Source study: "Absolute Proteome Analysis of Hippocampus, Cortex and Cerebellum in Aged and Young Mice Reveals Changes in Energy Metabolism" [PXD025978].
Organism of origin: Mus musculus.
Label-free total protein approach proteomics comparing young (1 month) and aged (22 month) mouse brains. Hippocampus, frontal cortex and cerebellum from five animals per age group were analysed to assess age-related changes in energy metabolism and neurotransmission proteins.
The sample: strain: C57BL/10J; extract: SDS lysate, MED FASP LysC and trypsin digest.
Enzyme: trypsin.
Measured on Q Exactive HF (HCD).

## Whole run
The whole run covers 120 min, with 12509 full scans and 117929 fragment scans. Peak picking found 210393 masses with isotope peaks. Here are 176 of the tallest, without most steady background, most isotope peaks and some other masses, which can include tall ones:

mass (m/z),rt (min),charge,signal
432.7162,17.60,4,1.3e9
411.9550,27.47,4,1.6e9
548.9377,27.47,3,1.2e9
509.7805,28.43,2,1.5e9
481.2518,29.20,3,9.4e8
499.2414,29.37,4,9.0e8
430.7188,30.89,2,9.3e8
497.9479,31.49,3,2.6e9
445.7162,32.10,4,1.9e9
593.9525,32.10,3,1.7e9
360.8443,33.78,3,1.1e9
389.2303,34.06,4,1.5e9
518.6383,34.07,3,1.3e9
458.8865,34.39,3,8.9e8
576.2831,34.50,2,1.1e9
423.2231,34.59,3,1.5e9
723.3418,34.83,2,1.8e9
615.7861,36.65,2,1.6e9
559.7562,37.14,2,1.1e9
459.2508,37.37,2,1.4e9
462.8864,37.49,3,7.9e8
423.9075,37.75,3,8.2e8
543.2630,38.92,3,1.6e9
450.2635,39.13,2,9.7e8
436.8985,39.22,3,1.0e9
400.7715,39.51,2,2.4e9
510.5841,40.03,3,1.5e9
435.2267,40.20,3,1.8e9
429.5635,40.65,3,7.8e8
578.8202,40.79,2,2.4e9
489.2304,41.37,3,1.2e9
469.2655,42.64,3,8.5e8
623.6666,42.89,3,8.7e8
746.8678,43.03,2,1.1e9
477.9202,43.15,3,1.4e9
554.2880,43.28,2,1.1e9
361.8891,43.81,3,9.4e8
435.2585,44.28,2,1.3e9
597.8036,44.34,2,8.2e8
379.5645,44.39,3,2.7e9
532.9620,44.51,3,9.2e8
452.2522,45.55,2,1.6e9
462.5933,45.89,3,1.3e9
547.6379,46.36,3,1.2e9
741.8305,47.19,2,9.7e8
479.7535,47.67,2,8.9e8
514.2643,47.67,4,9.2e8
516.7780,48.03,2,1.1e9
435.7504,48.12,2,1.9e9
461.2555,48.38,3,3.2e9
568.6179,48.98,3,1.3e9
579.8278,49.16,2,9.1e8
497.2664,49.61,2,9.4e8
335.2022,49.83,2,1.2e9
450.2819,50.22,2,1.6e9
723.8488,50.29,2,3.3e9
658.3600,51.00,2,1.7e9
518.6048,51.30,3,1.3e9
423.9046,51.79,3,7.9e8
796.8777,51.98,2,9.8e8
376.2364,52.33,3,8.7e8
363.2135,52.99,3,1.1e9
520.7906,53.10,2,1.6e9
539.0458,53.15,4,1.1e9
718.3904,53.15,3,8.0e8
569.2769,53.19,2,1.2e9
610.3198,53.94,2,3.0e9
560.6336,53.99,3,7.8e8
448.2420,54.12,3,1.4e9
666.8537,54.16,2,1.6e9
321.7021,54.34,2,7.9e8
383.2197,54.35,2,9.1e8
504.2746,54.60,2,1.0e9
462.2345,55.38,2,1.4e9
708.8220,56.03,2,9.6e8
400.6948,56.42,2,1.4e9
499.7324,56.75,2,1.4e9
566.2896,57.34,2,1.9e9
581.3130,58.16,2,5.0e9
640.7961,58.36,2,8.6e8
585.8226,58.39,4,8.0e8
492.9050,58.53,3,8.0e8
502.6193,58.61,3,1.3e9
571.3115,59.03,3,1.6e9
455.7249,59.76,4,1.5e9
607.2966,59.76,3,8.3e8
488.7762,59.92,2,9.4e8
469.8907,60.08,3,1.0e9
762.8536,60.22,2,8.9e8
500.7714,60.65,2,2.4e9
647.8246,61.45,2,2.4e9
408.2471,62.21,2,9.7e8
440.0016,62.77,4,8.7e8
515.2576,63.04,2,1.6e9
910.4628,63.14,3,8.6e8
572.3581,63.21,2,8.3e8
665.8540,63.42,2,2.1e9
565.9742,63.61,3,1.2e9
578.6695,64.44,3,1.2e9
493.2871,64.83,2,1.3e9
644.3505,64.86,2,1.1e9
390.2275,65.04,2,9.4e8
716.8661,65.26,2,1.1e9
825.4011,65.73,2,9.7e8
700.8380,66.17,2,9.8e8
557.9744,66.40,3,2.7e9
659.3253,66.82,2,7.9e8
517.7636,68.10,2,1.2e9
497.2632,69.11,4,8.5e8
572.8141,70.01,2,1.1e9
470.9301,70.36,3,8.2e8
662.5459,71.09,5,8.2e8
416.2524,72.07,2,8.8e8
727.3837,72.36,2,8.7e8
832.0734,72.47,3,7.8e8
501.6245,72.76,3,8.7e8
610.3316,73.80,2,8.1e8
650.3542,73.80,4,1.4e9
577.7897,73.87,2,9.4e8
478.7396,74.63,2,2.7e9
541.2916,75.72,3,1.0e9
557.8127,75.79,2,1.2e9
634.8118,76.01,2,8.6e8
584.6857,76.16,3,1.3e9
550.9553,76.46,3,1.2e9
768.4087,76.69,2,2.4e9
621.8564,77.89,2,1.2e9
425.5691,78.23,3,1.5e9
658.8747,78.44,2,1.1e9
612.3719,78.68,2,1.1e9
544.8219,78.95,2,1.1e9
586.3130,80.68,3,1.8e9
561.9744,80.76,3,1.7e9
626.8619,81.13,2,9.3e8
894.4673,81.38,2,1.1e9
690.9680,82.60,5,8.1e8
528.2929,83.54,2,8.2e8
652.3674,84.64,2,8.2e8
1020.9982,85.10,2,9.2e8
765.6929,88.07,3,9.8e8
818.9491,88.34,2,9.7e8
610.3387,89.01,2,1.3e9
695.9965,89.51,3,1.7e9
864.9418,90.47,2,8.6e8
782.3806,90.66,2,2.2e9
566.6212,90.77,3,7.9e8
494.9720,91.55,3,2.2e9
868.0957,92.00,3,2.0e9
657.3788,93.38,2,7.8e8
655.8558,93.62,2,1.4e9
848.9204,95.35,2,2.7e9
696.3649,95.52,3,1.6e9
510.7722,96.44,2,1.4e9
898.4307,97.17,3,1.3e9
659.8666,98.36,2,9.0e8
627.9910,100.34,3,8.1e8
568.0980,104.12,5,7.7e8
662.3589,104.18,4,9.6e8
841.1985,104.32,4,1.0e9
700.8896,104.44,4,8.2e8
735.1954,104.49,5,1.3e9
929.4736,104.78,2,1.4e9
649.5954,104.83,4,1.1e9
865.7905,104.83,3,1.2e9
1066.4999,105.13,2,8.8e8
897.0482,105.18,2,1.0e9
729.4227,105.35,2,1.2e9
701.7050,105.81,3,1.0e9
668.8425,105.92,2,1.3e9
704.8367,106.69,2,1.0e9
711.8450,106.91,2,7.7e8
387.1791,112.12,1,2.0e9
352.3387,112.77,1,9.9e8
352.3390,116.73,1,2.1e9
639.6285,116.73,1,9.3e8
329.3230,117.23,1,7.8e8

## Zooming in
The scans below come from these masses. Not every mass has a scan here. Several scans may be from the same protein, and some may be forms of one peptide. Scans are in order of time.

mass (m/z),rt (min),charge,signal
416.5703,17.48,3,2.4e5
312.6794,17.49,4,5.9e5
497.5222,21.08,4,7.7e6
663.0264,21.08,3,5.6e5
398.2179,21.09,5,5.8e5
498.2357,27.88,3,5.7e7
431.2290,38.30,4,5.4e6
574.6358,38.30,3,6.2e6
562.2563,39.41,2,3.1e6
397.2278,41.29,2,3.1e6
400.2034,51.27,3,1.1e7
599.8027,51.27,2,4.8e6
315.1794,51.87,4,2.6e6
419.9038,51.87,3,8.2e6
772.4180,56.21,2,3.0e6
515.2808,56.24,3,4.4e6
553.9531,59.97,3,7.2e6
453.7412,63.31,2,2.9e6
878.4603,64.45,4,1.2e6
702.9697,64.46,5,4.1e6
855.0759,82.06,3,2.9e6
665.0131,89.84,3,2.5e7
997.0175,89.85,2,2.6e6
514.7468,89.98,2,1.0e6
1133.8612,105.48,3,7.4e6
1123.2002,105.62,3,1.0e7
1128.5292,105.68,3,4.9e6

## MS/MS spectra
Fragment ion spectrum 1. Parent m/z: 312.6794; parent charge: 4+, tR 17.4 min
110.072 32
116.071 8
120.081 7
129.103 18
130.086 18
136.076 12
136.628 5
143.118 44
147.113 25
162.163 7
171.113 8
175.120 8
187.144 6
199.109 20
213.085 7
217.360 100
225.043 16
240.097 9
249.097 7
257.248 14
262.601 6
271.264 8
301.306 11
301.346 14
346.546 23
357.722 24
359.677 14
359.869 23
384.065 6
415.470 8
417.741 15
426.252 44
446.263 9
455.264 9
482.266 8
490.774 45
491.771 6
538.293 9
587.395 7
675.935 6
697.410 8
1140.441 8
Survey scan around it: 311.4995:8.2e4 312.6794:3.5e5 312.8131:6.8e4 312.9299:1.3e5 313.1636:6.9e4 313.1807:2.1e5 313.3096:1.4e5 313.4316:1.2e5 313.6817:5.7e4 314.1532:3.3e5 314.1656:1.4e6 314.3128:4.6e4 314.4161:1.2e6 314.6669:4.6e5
Best match: AVPEHAARLQR
Match confidence: high, 99%
Not ruled out: n/a
What each peak is: 110.07 H immonium; 143.12 a2; 171.11 b2; 175.12 y1; 357.72 y6++; 359.87 y9+++; 417.74 y7-NH3++; 426.25 y7++; 490.77 y8++; 697.41 y6-NH3

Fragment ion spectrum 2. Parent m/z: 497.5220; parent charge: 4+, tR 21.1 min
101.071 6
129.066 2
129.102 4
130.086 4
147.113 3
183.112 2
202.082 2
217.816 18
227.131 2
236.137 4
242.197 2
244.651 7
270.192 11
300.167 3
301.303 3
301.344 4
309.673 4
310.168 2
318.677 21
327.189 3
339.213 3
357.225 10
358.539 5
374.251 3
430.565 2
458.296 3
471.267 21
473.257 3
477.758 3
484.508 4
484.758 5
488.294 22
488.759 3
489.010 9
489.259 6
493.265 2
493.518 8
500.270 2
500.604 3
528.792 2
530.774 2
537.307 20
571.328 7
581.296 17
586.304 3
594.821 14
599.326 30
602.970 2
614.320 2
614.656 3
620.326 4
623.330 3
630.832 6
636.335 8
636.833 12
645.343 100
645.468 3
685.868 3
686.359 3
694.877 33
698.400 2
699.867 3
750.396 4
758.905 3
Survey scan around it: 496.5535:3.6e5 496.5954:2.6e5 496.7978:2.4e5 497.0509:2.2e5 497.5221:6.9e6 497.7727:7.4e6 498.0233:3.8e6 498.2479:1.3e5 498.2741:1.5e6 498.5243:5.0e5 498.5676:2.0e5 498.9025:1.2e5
Best match: RISNQVTDSSRERPITK
Match confidence: high, 99%
Not ruled out: n/a
What each peak is: 101.07 Q immonium; 129.10 y1-H2O; 130.09 y1-NH3; 147.11 y1; 202.08 int SN; 227.13 b4-H2O++; 236.14 b4++; 242.20 a2; 270.19 b2; 300.17 b5++; 339.21 b3-H2O; 357.23 b3; 358.54 y9+++; 430.57 y11+++; 458.30 y4; 471.27 b4; 493.27 parent-NH3++++; 528.79 y9-NH3++; 537.31 y9++; 571.33 a5; 586.30 y10-NH3++; 594.82 y10++; 599.33 b5; 614.32 b16+++; 614.66 b16+++ M+1; 636.34 y11-H2O++; 636.83 y11-NH3++; 645.34 y11++; 685.87 y12-H2O++; 686.36 y12-NH3++; 694.88 y12++; 698.40 b6; 750.40 y13-NH3++; 758.91 y13++

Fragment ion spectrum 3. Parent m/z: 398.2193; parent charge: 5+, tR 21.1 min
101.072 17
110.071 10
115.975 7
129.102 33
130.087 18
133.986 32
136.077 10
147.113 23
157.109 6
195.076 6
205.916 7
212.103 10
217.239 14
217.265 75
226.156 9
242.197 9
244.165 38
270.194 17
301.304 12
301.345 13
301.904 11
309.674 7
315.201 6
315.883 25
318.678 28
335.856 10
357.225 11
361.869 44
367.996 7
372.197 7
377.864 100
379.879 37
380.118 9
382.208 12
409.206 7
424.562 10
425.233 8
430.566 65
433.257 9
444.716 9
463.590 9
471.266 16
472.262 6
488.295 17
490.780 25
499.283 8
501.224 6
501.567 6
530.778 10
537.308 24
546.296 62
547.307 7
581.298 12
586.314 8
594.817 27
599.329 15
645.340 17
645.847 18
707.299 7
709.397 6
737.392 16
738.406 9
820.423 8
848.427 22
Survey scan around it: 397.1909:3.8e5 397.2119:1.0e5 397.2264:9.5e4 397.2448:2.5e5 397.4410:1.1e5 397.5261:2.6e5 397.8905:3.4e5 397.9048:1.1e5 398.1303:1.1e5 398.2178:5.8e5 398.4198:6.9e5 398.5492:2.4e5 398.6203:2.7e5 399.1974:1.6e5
The same neutral mass as scan 2, at another charge and at about the same time. Recurring here: scan 2's b3, b4, b5, y1, y9++, y10++, y11++ and y11+++.
Best match: RISNQVTDSSRERPITK
Match confidence: high, 99%
Not ruled out: n/a
What each peak is: 101.07 Q immonium; 129.10 y1-H2O; 130.09 y1-NH3; 147.11 y1; 242.20 a2; 270.19 b2; 357.23 b3; 430.57 y11+++; 463.59 y12+++; 471.27 b4; 537.31 y9++; 586.31 y10-NH3++; 594.82 y10++; 599.33 b5; 645.34 y11++; 645.85 y11++ M+1

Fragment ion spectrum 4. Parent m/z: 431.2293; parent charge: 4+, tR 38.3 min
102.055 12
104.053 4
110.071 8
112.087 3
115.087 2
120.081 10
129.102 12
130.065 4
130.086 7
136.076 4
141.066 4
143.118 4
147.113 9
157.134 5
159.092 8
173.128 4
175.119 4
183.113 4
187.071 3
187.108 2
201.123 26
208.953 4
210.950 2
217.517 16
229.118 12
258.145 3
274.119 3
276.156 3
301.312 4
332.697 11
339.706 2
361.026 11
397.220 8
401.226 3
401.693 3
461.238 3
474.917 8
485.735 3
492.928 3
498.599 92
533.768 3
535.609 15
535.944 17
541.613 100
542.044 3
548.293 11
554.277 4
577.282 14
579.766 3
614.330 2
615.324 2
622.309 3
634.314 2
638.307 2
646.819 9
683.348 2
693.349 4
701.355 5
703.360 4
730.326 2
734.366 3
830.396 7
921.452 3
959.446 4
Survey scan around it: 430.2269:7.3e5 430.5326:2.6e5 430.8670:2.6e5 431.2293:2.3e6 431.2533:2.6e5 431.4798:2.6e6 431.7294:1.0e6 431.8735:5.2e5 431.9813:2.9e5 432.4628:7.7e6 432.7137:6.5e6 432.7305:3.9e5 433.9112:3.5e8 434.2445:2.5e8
Best match: VEAIRSGSEEVFRSR
Match confidence: high, 99%
Not ruled out: n/a
What each peak is: 102.06 E immonium; 112.09 R-NH3 immonium; 120.08 F immonium; 175.12 y1; 201.12 a2; 229.12 b2; 332.70 y5++; 397.22 y6++; 401.23 y3-NH3; 474.92 y12+++; 498.60 y13+++; 533.77 y9++; 541.61 y14+++; 548.29 y4-NH3; 577.28 y10++; 646.82 y11-NH3++; 703.36 y12-NH3++

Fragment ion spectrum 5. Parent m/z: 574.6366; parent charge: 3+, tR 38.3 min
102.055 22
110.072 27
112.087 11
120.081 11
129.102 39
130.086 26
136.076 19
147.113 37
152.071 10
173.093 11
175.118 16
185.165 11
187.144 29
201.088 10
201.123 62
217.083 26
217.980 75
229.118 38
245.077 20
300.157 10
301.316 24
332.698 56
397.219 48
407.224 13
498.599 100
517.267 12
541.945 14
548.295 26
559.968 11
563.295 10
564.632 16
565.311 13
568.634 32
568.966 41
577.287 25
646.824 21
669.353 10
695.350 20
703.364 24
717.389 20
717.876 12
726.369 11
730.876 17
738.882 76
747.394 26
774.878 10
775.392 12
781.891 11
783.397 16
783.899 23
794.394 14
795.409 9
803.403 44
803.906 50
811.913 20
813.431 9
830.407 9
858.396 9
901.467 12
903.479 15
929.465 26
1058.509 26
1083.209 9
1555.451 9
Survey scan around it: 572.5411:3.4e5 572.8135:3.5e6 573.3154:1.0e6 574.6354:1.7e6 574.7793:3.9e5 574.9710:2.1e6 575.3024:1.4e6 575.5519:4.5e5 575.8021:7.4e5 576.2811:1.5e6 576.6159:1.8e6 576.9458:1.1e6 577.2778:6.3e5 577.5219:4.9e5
The same neutral mass as scan 4, in a different charge state and at about the same time. The peaks in common include scan 4's b2, y1, y5++, y6++, y10++ and y13+++.
Best match: VEAIRSGSEEVFRSR
Match confidence: high, 99%
Not ruled out: n/a
What each peak is: 102.06 E immonium; 112.09 R-NH3 immonium; 120.08 F immonium; 173.09 int EA-CO; 175.12 y1; 201.09 int EA; 201.12 a2; 217.08 int SE; 229.12 b2; 300.16 b3; 332.70 y5++; 397.22 y6++; 498.60 y13+++; 548.30 y4-NH3; 568.63 parent-H2O+++; 568.97 parent-H2O+++ M+1; 577.29 y10++; 646.82 y11-NH3++; 703.36 y12-NH3++; 730.88 b13++; 738.88 y13-NH3++; 747.39 y13++; 783.40 b8-NH3; 803.40 y14-NH3++; 803.91 y14-NH3++ M+1; 811.91 y14++; 901.47 a9; 929.47 b9; 1058.51 b10

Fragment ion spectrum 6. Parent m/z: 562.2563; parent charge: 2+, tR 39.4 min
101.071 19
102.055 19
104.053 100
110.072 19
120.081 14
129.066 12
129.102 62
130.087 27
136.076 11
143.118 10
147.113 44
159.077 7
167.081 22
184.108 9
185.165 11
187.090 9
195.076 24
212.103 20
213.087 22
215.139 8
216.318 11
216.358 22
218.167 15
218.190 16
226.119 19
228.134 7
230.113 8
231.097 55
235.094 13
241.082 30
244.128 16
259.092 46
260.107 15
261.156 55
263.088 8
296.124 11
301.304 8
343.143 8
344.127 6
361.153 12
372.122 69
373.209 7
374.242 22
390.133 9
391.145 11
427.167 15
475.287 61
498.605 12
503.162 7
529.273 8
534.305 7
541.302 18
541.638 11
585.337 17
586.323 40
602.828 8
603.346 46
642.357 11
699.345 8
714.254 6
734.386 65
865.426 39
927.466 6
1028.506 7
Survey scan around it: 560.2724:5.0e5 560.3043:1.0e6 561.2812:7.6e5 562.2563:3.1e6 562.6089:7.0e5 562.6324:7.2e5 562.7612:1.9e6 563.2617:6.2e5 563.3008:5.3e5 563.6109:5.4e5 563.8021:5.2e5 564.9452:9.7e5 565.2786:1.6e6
Best match: EEMMQTLNK
Match confidence: fairly high, 90%
Not ruled out: n/a
What each peak is: 101.07 Q immonium; 102.06 a1; 104.05 M immonium; 129.10 y1-H2O; 130.09 y1-NH3; 147.11 y1; 212.10 int QT-H2O; 215.14 int TL; 228.13 int LN; 230.11 int QT; 231.10 a2; 235.09 int MM-CO; 241.08 b2-H2O; 244.13 y2-NH3; 259.09 b2; 260.11 int MQ; 261.16 y2; 263.09 int MM; 343.14 int MQT-H2O; 361.15 int MQT; 372.12 b3-H2O; 374.24 y3; 390.13 b3; 391.15 int MMQ; 475.29 y4; 503.16 b4-H2O; 585.34 y5-H2O; 586.32 y5-NH3; 603.35 y5; 734.39 y6; 865.43 y7

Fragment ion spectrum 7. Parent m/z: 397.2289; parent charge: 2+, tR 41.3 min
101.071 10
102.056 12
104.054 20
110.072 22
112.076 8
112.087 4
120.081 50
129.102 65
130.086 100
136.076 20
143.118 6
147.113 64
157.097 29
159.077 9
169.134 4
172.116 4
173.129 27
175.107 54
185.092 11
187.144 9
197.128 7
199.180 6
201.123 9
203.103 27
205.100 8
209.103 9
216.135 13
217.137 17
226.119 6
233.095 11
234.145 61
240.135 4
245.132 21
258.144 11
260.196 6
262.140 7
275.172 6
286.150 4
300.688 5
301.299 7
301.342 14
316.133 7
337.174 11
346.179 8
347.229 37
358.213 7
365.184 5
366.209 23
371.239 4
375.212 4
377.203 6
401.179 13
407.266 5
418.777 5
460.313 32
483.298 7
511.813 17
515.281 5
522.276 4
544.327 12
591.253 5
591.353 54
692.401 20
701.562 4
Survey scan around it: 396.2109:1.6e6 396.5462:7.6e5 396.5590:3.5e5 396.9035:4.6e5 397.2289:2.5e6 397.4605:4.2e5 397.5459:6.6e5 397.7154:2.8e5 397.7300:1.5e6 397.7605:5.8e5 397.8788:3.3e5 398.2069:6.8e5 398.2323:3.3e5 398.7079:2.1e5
Best match: TTMLLSK
Match confidence: high, 99%
Not ruled out: n/a
What each peak is: 104.05 M immonium; 129.10 y1-H2O; 130.09 y1-NH3; 147.11 y1; 173.13 int LS-CO; 175.11 a2; 185.09 b2-H2O; 201.12 int LS; 203.10 b2; 205.10 int TM-CO; 216.14 y2-H2O; 217.14 int ML-CO; 233.10 int TM; 234.15 y2; 245.13 int ML; 316.13 b3-H2O; 346.18 int TML; 347.23 y3; 358.21 int MLL; 460.31 y4; 591.35 y5; 692.40 y6

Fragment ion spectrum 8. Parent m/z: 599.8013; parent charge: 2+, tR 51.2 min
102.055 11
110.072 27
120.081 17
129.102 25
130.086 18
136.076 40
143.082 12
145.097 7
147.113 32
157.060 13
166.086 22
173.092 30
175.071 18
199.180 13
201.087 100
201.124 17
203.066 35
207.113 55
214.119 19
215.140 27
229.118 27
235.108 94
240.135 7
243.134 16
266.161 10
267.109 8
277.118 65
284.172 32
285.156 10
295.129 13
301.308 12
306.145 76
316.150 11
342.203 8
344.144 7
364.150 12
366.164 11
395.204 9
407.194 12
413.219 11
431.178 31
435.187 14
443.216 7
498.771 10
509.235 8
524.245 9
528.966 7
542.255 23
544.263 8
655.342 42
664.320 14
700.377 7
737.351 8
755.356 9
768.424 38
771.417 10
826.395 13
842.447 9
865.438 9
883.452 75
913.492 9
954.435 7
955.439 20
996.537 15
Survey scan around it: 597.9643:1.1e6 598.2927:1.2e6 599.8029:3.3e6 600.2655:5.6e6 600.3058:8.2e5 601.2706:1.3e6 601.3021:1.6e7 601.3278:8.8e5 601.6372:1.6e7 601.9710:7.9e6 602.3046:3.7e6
Best match: SDIDLLEEHK
Match confidence: high, 99%
Not ruled out: n/a
What each peak is: 102.06 E immonium; 110.07 H immonium; 129.10 y1-H2O; 130.09 y1-NH3; 147.11 y1; 175.07 a2; 203.07 b2; 266.16 y2-H2O; 284.17 y2; 316.15 b3; 342.20 int IDL; 344.14 int DID; 395.20 y3-H2O; 413.22 y3; 431.18 b4; 498.77 y8++; 509.24 int LEEH; 524.25 y4-H2O; 542.26 y4; 544.26 b5; 655.34 y5; 768.42 y6; 865.44 y7-H2O; 883.45 y7; 996.54 y8

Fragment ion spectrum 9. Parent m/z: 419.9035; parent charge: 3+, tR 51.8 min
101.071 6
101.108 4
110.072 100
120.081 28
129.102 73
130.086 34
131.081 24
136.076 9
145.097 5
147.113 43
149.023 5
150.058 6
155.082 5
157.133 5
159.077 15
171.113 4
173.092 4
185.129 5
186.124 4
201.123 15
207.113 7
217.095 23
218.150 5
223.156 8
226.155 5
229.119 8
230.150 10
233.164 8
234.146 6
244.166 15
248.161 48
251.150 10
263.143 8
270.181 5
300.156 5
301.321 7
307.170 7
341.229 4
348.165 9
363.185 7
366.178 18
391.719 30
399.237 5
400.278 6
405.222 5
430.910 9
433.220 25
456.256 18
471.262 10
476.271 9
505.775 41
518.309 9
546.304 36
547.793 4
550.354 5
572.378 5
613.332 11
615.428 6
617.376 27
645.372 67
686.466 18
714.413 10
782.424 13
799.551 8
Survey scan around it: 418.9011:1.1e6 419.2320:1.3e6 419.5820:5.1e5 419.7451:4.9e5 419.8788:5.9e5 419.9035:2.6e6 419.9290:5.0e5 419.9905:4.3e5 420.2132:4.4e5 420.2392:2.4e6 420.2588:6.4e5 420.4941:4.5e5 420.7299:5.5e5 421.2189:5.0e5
Best match: RFELVHIDTK
Match confidence: high, 99%
Not ruled out: n/a
What each peak is: 101.11 K immonium; 110.07 H immonium; 120.08 F immonium; 129.10 y1-H2O; 130.09 y1-NH3; 147.11 y1; 173.09 y3-H2O++; 201.12 int ID-CO; 223.16 int HI-CO; 229.12 int ID; 230.15 y2-H2O; 248.16 y2; 251.15 int HI; 307.17 y5++; 363.19 y3; 366.18 int HID; 391.72 b6++; 405.22 a3; 433.22 b3; 476.27 y4; 505.78 b8++; 518.31 a4; 546.30 b4; 613.33 y5; 617.38 a5; 645.37 b5; 782.42 b6

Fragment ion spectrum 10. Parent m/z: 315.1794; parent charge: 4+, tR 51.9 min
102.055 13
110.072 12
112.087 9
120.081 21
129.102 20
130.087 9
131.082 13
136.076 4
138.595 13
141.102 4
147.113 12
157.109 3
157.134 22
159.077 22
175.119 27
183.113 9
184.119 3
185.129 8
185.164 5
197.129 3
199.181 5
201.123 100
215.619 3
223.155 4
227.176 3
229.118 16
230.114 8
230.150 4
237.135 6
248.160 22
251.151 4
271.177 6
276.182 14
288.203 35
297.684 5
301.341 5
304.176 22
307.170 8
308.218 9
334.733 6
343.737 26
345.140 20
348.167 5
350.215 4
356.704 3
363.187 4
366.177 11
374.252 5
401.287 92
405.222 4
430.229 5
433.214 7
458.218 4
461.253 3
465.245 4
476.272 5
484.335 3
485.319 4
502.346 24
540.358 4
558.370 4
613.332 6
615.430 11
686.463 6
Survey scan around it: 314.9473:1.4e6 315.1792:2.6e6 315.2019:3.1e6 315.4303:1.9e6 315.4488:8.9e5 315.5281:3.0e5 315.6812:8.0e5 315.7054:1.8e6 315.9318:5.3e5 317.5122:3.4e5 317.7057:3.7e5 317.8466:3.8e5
The same neutral mass as scan 9, at another charge and at about the same time. The peaks in common include that scan's b3, y1, y2, y3, y4, y5 and y5++.
Best match: RFELVHIDTK
Match confidence: high, 99%
Not ruled out: n/a
What each peak is: 102.06 E immonium; 110.07 H immonium; 112.09 R-NH3 immonium; 120.08 F immonium; 129.10 y1-H2O; 130.09 y1-NH3; 147.11 y1; 230.15 y2-H2O; 248.16 y2; 276.18 a2; 304.18 b2; 307.17 y5++; 356.70 y6++; 363.19 y3; 405.22 a3; 433.21 b3; 476.27 y4; 613.33 y5

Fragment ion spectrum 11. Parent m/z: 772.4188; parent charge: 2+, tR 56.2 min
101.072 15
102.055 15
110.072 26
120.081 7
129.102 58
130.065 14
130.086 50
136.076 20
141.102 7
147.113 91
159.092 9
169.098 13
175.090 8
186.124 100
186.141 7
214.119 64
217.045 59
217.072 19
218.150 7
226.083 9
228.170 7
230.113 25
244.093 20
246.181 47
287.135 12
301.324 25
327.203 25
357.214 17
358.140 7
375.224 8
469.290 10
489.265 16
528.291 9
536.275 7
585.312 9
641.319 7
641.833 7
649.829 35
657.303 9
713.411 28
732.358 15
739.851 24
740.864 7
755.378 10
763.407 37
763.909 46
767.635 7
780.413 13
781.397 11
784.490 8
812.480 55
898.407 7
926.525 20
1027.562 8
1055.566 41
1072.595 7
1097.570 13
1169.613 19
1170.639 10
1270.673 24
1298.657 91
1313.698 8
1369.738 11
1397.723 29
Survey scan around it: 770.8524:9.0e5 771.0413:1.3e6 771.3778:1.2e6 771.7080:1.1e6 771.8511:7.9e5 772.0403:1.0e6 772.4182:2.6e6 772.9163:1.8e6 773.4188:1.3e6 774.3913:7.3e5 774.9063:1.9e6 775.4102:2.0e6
Best match: NVVRMLVNENEVK
Match confidence: high, 99%
Not ruled out: n/a
What each peak is: 102.06 E immonium; 129.10 y1-H2O; 130.09 y1-NH3; 147.11 y1; 186.12 a2; 214.12 b2; 226.08 int NE-H2O; 228.17 y2-H2O; 244.09 int NE; 246.18 y2; 327.20 int LVN; 357.21 b6++; 375.22 y3; 469.29 b4; 489.27 y4; 528.29 b9++; 585.31 b10++; 641.32 b11-NH3++; 649.83 b11++; 713.41 b6; 732.36 y6; 763.41 parent-H2O++; 763.91 parent-NH3++; 784.49 a7; 812.48 b7; 926.53 b8; 1055.57 b9; 1169.61 b10; 1298.66 b11; 1313.70 y11-NH3; 1397.72 b12

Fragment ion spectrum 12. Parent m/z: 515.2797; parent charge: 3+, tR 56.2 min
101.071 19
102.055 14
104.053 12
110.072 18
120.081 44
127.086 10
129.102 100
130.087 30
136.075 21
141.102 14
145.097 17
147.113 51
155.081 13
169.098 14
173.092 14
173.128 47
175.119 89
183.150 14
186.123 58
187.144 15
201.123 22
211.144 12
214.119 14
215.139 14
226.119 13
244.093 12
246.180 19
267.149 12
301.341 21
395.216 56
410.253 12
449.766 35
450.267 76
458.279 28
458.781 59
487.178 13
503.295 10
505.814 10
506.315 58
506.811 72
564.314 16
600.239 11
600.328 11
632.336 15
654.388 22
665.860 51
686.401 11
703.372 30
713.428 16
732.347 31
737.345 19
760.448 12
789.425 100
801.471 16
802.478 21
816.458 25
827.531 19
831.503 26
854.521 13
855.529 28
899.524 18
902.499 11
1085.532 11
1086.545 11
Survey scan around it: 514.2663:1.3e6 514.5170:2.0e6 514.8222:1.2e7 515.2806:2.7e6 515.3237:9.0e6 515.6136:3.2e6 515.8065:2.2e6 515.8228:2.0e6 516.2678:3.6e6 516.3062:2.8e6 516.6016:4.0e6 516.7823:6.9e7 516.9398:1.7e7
Same neutral mass as scan 11, at another charge and at about the same time. Recurring here: that scan's b2, y1, y2 and y6.
Best match: NVVRMLVNENEVK
Match confidence: fairly high, 90%
Not ruled out: n/a
What each peak is: 102.06 E immonium; 104.05 M immonium; 129.10 y1-H2O; 130.09 y1-NH3; 147.11 y1; 186.12 a2; 214.12 b2; 246.18 y2; 600.33 b5; 665.86 y11++; 732.35 y6

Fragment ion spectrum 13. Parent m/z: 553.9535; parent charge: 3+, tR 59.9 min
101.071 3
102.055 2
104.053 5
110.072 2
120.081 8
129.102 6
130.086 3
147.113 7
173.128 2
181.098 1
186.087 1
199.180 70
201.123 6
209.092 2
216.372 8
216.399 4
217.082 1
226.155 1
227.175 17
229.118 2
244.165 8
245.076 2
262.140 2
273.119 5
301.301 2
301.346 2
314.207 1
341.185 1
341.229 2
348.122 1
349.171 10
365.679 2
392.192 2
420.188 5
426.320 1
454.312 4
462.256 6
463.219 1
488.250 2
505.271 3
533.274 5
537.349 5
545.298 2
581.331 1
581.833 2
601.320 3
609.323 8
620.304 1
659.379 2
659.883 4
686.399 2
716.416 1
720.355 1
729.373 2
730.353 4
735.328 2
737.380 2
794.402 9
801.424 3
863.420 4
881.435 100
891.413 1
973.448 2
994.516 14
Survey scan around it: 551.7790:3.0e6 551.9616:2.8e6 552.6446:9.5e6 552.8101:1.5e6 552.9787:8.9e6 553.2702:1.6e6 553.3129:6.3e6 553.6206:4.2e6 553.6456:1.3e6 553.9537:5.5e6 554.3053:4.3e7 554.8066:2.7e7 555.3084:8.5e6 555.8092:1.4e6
Best match: RAILTMDEQEDLPK isolated at M+1
Match confidence: fairly high, 90%
Not ruled out: n/a
What each peak is: 101.07 Q immonium; 102.06 E immonium; 104.05 M immonium; 129.10 y1-H2O; 130.09 y1-NH3; 147.11 y1; 226.16 y2-H2O; 244.17 y2; 341.23 b3; 426.32 a4; 454.31 b4; 537.35 b5-H2O; 601.32 y5; 686.40 b6; 729.37 y6; 801.42 b7; 973.45 y8

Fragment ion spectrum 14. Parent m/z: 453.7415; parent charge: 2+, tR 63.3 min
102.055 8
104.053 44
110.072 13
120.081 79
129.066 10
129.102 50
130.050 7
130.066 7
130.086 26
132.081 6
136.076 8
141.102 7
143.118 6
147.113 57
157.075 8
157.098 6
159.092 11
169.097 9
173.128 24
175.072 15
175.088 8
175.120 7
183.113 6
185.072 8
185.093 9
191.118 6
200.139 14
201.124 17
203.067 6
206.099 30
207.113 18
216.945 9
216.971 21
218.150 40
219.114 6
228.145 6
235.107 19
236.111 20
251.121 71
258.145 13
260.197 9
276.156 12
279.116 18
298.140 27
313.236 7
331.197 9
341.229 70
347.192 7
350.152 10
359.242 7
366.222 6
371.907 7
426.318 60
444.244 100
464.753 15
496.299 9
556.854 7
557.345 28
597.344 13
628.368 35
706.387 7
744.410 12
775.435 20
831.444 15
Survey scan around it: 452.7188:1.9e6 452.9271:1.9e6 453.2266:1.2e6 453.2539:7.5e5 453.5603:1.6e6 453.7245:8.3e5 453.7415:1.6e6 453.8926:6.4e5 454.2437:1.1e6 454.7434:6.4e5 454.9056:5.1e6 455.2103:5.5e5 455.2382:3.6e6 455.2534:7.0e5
Best match: MFALPAEK
Match confidence: high, 99%
Not ruled out: n/a
What each peak is: 102.06 E immonium; 104.05 M immonium; 120.08 F immonium; 129.10 y1-H2O; 130.09 y1-NH3; 147.11 y1; 251.12 a2; 258.15 y2-H2O; 276.16 y2; 279.12 b2; 298.14 int PAE; 347.19 y3; 350.15 b3; 444.24 y4; 628.37 y6; 775.44 y7

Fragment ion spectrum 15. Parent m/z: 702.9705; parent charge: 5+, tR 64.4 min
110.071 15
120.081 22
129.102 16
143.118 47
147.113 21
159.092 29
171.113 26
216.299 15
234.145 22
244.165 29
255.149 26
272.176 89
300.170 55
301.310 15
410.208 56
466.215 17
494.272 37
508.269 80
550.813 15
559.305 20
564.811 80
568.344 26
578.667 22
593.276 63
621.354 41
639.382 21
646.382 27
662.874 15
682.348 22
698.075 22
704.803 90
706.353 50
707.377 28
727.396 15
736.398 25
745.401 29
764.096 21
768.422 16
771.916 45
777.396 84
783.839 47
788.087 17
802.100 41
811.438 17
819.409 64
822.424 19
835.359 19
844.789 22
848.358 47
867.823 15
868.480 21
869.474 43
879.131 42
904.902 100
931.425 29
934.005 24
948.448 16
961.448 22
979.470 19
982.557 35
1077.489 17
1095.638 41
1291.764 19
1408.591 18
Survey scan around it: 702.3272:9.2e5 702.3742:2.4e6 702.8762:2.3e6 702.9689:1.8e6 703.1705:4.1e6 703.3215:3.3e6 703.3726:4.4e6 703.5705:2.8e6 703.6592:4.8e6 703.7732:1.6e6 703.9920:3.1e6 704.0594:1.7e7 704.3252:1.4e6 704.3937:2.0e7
Best match: AVPEHAARLQRLAQIHIQQQDQCVAITEESK
Match confidence: fairly high, 90%
Not ruled out: n/a
What each peak is: 110.07 H immonium; 129.10 y1-H2O; 143.12 a2; 147.11 y1; 171.11 b2; 234.15 y2; 593.28 y5; 662.87 b12-H2O++; 706.35 y6; 777.40 y7; 802.10 b21+++; 844.79 b22+++; 879.13 b23+++; 979.47 y9

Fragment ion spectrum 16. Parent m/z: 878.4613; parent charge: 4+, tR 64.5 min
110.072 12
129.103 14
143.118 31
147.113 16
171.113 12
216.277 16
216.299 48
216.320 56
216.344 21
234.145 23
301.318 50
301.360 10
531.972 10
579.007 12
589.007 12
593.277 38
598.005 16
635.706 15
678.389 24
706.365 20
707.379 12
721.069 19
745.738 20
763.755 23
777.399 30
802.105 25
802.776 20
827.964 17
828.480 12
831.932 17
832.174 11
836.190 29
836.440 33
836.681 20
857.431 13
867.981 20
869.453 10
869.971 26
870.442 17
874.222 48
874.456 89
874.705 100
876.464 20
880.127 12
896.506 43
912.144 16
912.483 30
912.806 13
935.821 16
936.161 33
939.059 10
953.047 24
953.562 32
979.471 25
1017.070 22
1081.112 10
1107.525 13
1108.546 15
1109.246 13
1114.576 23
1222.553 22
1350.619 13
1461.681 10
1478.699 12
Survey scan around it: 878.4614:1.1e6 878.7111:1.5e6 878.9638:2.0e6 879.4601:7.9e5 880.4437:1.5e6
Same neutral mass as scan 15, at another charge and at about the same time. The peaks in common include scan 15's b2, b21+++, y1, y2, y5, y6, y7 and y9.
Best match: AVPEHAARLQRLAQIHIQQQDQCVAITEESK
Match confidence: high, 99%
Not ruled out: n/a
What each peak is: 110.07 H immonium; 129.10 y1-H2O; 143.12 a2; 147.11 y1; 171.11 b2; 234.15 y2; 593.28 y5; 598.01 b16+++; 635.71 b17+++; 678.39 b18+++; 706.37 y6; 721.07 b19+++; 763.76 b20+++; 777.40 y7; 802.11 b21+++; 827.96 b15++; 874.22 parent-NH3++++; 876.46 y8; 896.51 b16++; 912.14 b24+++; 912.48 b24+++ M+1; 935.82 b25+++; 936.16 b25+++ M+1; 953.05 b17++; 979.47 y9; 1017.07 b18++; 1081.11 b19++; 1107.53 y10; 1222.55 y11; 1350.62 y12; 1461.68 y13-NH3; 1478.70 y13

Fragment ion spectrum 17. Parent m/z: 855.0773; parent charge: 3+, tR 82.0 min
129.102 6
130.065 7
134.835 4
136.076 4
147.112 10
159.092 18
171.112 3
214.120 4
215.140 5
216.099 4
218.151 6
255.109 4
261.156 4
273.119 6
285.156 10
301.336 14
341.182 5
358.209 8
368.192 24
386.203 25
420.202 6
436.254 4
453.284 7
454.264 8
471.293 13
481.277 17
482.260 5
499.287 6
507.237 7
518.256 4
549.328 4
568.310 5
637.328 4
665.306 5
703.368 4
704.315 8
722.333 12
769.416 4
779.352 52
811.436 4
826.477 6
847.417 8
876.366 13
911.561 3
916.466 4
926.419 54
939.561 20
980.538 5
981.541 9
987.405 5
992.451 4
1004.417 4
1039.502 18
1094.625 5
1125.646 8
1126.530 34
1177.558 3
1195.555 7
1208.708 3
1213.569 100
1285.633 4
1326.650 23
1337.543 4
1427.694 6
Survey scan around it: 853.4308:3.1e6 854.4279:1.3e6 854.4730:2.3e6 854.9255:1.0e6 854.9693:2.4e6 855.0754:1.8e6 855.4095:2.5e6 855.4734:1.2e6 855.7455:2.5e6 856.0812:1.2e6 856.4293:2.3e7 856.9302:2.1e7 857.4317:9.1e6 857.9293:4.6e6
Best match: LLRDNLTLWTSDMQGDGEEQNK
Match confidence: fairly high, 90%
Not ruled out: n/a
What each peak is: 129.10 y1-H2O; 147.11 y1; 159.09 W immonium; 261.16 y2; 481.28 b4-NH3; 518.26 y4; 704.32 y6; 826.48 b7; 876.37 y8; 911.56 a8; 939.56 b8; 987.41 y9-NH3; 1004.42 y9; 1125.65 b9; 1337.54 y12

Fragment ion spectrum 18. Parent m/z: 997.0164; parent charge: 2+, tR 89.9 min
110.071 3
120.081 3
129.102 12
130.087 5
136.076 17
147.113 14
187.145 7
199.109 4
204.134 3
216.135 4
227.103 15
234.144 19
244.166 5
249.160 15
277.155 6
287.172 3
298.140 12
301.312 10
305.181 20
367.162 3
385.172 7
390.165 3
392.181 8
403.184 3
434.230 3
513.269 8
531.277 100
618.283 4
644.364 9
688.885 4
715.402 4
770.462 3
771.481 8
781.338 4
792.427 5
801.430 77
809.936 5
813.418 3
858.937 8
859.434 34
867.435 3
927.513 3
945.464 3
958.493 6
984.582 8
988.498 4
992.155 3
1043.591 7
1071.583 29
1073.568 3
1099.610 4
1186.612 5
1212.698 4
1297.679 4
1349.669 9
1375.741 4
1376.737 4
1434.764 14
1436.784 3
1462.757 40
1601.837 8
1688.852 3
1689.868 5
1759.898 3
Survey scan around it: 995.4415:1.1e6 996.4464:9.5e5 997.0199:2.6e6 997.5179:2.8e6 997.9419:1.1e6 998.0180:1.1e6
Best match: YLDPEYIDRIAIPEASK
Match confidence: high, 99%
Not ruled out: n/a
What each peak is: 129.10 y1-H2O; 130.09 y1-NH3; 136.08 Y immonium; 147.11 y1; 199.11 int PE-CO; 216.14 y2-H2O; 227.10 int PE; 234.14 y2; 249.16 a2; 277.16 b2; 287.17 y3-H2O; 298.14 int PEA; 305.18 y3; 385.17 int PEAS; 390.17 int PEY; 392.18 b3; 434.23 y4; 513.27 y5-H2O; 531.28 y5; 618.28 b5; 644.36 y6; 715.40 y7; 781.34 b6; 792.43 y14-H2O++; 801.43 y14++; 858.94 y15++; 984.58 y9; 988.50 parent-NH3++; 1099.61 y10; 1212.70 y11; 1349.67 b11; 1375.74 y12; 1376.74 y12 M+1; 1434.76 a12; 1462.76 b12; 1601.84 y14; 1688.85 b14; 1689.87 b14 M+1; 1759.90 b15

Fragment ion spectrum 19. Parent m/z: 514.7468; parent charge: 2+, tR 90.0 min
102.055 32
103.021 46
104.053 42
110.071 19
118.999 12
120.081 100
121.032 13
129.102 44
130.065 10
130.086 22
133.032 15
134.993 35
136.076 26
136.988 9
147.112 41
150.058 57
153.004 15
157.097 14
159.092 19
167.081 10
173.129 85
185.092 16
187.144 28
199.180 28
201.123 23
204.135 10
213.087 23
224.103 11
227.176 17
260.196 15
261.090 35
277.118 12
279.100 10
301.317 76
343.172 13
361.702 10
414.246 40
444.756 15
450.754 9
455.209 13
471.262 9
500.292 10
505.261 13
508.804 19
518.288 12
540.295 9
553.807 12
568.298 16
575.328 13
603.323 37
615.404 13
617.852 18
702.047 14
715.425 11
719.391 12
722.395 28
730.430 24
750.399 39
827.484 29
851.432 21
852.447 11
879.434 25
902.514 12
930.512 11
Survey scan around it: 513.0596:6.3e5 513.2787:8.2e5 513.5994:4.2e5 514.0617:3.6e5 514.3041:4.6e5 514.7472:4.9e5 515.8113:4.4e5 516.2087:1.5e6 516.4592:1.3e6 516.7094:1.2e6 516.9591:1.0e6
Best match: ADRFLFEM
Match confidence: fairly high, 95%
Not ruled out: n/a
What each peak is: 102.06 E immonium; 104.05 M immonium; 120.08 F immonium; 150.06 y1; 261.09 y2-H2O; 279.10 y2; 343.17 b3; 575.33 a5; 603.32 b5; 722.40 a6; 750.40 b6; 879.43 b7

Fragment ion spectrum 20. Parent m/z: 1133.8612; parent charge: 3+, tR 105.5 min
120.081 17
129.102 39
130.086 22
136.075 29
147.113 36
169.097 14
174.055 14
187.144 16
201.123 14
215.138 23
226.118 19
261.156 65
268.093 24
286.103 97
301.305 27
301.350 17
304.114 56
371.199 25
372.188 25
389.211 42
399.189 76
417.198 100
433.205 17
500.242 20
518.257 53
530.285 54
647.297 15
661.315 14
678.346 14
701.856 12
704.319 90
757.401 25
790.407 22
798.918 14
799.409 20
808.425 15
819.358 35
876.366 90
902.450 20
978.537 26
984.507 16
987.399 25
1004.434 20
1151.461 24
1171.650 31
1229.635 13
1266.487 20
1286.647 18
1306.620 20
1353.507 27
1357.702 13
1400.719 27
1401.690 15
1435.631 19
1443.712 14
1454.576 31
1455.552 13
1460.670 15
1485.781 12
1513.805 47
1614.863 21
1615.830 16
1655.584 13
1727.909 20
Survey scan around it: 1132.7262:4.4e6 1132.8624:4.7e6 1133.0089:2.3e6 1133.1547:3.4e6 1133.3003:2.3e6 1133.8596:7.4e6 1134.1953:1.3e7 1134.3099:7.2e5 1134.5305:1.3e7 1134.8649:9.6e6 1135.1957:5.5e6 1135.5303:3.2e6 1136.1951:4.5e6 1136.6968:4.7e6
Compared with scan 17, this peptide measures about 836.35 Da heavier. Shared peaks include that scan's y1, y2, y4, y6, y8 and y9.
Best match: DSTLIMQLLRDNLTLW[Dioxidation]TSDM[Oxidation]QGDGEEQNK
Match confidence: fairly high, 90%
Not ruled out: n/a
What each peak is: 129.10 y1-H2O; 130.09 y1-NH3; 147.11 y1; 187.14 int TL-CO; 215.14 int TL; 261.16 y2; 286.10 b3-H2O; 304.11 b3; 372.19 y3-NH3; 389.21 y3; 399.19 b4-H2O; 417.20 b4; 433.21 int TLW[Dioxidation]; 500.24 y4-H2O; 518.26 y4; 530.29 b5; 647.30 y5; 661.32 b6; 704.32 y6; 757.40 b13++; 798.92 b14-H2O++; 799.41 b14-NH3++; 819.36 y7; 876.37 y8; 902.45 b8; 987.40 y9-NH3; 1004.43 y9; 1151.46 y10; 1171.65 b10; 1266.49 y11; 1353.51 y12; 1400.72 b12; 1435.63 y24++; 1454.58 y13; 1513.81 b13; 1614.86 b14; 1727.91 b15

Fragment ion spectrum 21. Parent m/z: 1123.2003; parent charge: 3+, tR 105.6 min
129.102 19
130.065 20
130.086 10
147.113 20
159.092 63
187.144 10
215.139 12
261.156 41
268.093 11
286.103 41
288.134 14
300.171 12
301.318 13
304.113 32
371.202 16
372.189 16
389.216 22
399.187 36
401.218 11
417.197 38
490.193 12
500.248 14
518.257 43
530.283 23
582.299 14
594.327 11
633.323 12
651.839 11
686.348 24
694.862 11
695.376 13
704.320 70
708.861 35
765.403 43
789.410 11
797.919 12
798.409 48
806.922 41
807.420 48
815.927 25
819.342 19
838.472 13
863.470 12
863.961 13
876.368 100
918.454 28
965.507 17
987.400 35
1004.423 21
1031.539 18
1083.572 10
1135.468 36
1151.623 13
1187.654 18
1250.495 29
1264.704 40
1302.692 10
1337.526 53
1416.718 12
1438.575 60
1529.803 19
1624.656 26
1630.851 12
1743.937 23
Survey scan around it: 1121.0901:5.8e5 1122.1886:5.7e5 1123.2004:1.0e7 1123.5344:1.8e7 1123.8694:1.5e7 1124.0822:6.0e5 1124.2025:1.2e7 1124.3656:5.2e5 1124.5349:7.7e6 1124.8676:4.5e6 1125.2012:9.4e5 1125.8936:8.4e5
Compared with scan 20, the neutral mass is about 31.98 Da lighter. Recurring here: that scan's y1, y2, y3, y4, y6, y7, y8 and y9.
Best match: DSTLIM[Oxidation]QLLRDNLTLWTSDMQGDGEEQNK
Match confidence: high, 99%
Not ruled out: n/a
What each peak is: 129.10 y1-H2O; 130.09 y1-NH3; 147.11 y1; 159.09 W immonium; 187.14 int TL-CO; 215.14 int TL; 261.16 y2; 286.10 b3-H2O; 288.13 int WT; 300.17 int LW; 304.11 b3; 371.20 y3-H2O; 372.19 y3-NH3; 389.22 y3; 399.19 b4-H2O; 401.22 int TLW; 417.20 b4; 490.19 int WTSD; 500.25 y4-H2O; 518.26 y4; 530.28 b5; 594.33 b10++; 651.84 b11++; 704.32 y6; 708.86 b12++; 765.40 b13++; 806.92 b14-H2O++; 807.42 b14-NH3++; 815.93 b14++; 819.34 y7; 863.47 b15-H2O++; 863.96 b15-NH3++; 876.37 y8; 918.45 b8; 965.51 b16++; 987.40 y9-NH3; 1004.42 y9; 1031.54 b9; 1135.47 y10; 1187.65 b10; 1250.50 y11; 1337.53 y12; 1416.72 b12; 1438.58 y13; 1529.80 b13; 1624.66 y14; 1630.85 b14; 1743.94 b15

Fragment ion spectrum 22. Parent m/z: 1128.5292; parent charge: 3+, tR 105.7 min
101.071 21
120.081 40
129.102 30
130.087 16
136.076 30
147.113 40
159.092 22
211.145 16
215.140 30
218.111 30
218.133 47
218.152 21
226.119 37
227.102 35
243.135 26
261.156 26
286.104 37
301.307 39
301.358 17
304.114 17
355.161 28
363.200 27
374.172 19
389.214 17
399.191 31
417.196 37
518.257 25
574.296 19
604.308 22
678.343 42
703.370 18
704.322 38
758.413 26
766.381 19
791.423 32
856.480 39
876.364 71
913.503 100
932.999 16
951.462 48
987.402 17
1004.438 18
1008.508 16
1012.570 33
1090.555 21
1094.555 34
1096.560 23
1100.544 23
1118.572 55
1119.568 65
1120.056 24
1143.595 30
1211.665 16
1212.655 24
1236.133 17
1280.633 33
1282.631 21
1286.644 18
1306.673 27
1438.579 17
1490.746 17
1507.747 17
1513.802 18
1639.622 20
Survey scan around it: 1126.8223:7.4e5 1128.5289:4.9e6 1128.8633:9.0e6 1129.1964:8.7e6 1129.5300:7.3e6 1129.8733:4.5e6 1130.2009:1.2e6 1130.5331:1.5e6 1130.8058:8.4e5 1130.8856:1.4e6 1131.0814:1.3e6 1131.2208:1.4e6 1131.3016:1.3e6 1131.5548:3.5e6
Compared with scan 21, the neutral mass is about 15.99 Da heavier. Recurring here: scan 21's b3, b4, y1, y2, y3, y4, y6 and y8.
Best match: DSTLIM[Oxidation]QLLRDNLTLWTSDM[Oxidation]QGDGEEQNK
Match confidence: fairly high, 85%
Not ruled out: something else, very low, 15%
What each peak is: 101.07 Q immonium; 129.10 y1-H2O; 130.09 y1-NH3; 147.11 y1; 159.09 W immonium; 261.16 y2; 286.10 b3-H2O; 304.11 b3; 389.21 y3; 399.19 b4-H2O; 417.20 b4; 518.26 y4; 704.32 y6; 876.36 y8; 987.40 y9-NH3

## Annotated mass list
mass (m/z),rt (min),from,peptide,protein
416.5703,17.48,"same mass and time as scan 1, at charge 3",AVPEHAARLQR,Dctn3
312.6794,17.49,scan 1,AVPEHAARLQR,Dctn3
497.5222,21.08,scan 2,RISNQVTDSSRERPITK,Daam1
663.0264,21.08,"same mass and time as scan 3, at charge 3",RISNQVTDSSRERPITK,Daam1
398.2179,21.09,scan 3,RISNQVTDSSRERPITK,Daam1
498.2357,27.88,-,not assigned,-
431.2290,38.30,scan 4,VEAIRSGSEEVFRSR,Daam1
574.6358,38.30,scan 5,VEAIRSGSEEVFRSR,Daam1
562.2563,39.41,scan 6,EEMMQTLNK,Daam1
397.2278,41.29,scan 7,TTMLLSK,Dctn3
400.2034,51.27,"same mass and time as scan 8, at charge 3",SDIDLLEEHK,Daam1 (or a close relative)
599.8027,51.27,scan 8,SDIDLLEEHK,Daam1 (or a close relative)
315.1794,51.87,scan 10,RFELVHIDTK,Daam1
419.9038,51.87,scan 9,RFELVHIDTK,Daam1
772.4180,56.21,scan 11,NVVRMLVNENEVK,Daam1
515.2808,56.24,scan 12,NVVRMLVNENEVK,Daam1
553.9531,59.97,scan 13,RAILTMDEQEDLPK isolated at M+1,Daam1
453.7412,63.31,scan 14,MFALPAEK,Daam1
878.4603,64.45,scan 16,AVPEHAARLQRLAQIHIQQQDQCVAITEESK,Dctn3
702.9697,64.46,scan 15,AVPEHAARLQRLAQIHIQQQDQCVAITEESK,Dctn3
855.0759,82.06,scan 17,LLRDNLTLWTSDMQGDGEEQNK,Ywhae
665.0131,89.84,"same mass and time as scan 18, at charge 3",YLDPEYIDRIAIPEASK,Dctn3
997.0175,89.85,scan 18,YLDPEYIDRIAIPEASK,Dctn3
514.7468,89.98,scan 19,ADRFLFEM,Daam1
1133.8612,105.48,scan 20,DSTLIMQLLRDNLTLW[Dioxidation]TSDM[Oxidation]QGDGEEQNK,Ywhae
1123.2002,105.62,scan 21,DSTLIM[Oxidation]QLLRDNLTLWTSDMQGDGEEQNK,Ywhae
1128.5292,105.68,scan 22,DSTLIM[Oxidation]QLLRDNLTLWTSDM[Oxidation]QGDGEEQNK,Ywhae

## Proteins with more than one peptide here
- Scans 1, 7, 15, 16 and 18: 4 peptides of Dynactin subunit 3 (Dctn3, Q9Z0Y1). These scans cover residues 67-83, 118-148 and 157-163 of its 186 residues.
- Scans 2, 3, 4, 5, 6, 8, 9, 10, 11, 12, 13, 14 and 19: 9 peptides of Disheveled-associated activator of morphogenesis 1 (Daam1, Q8BPM0). These scans cover residues 74-81, 349-358, 434-446, 481-489, 711-724, 738-747, 756-763, 793-807 and 1058-1074 of its 1077 residues. 1 of the peptides could also come from a close relative.
- Scans 17, 20, 21 and 22: 2 peptides of 14-3-3 protein epsilon (Ywhae, P62259). These scans cover residues 216-244 of its 255 residues.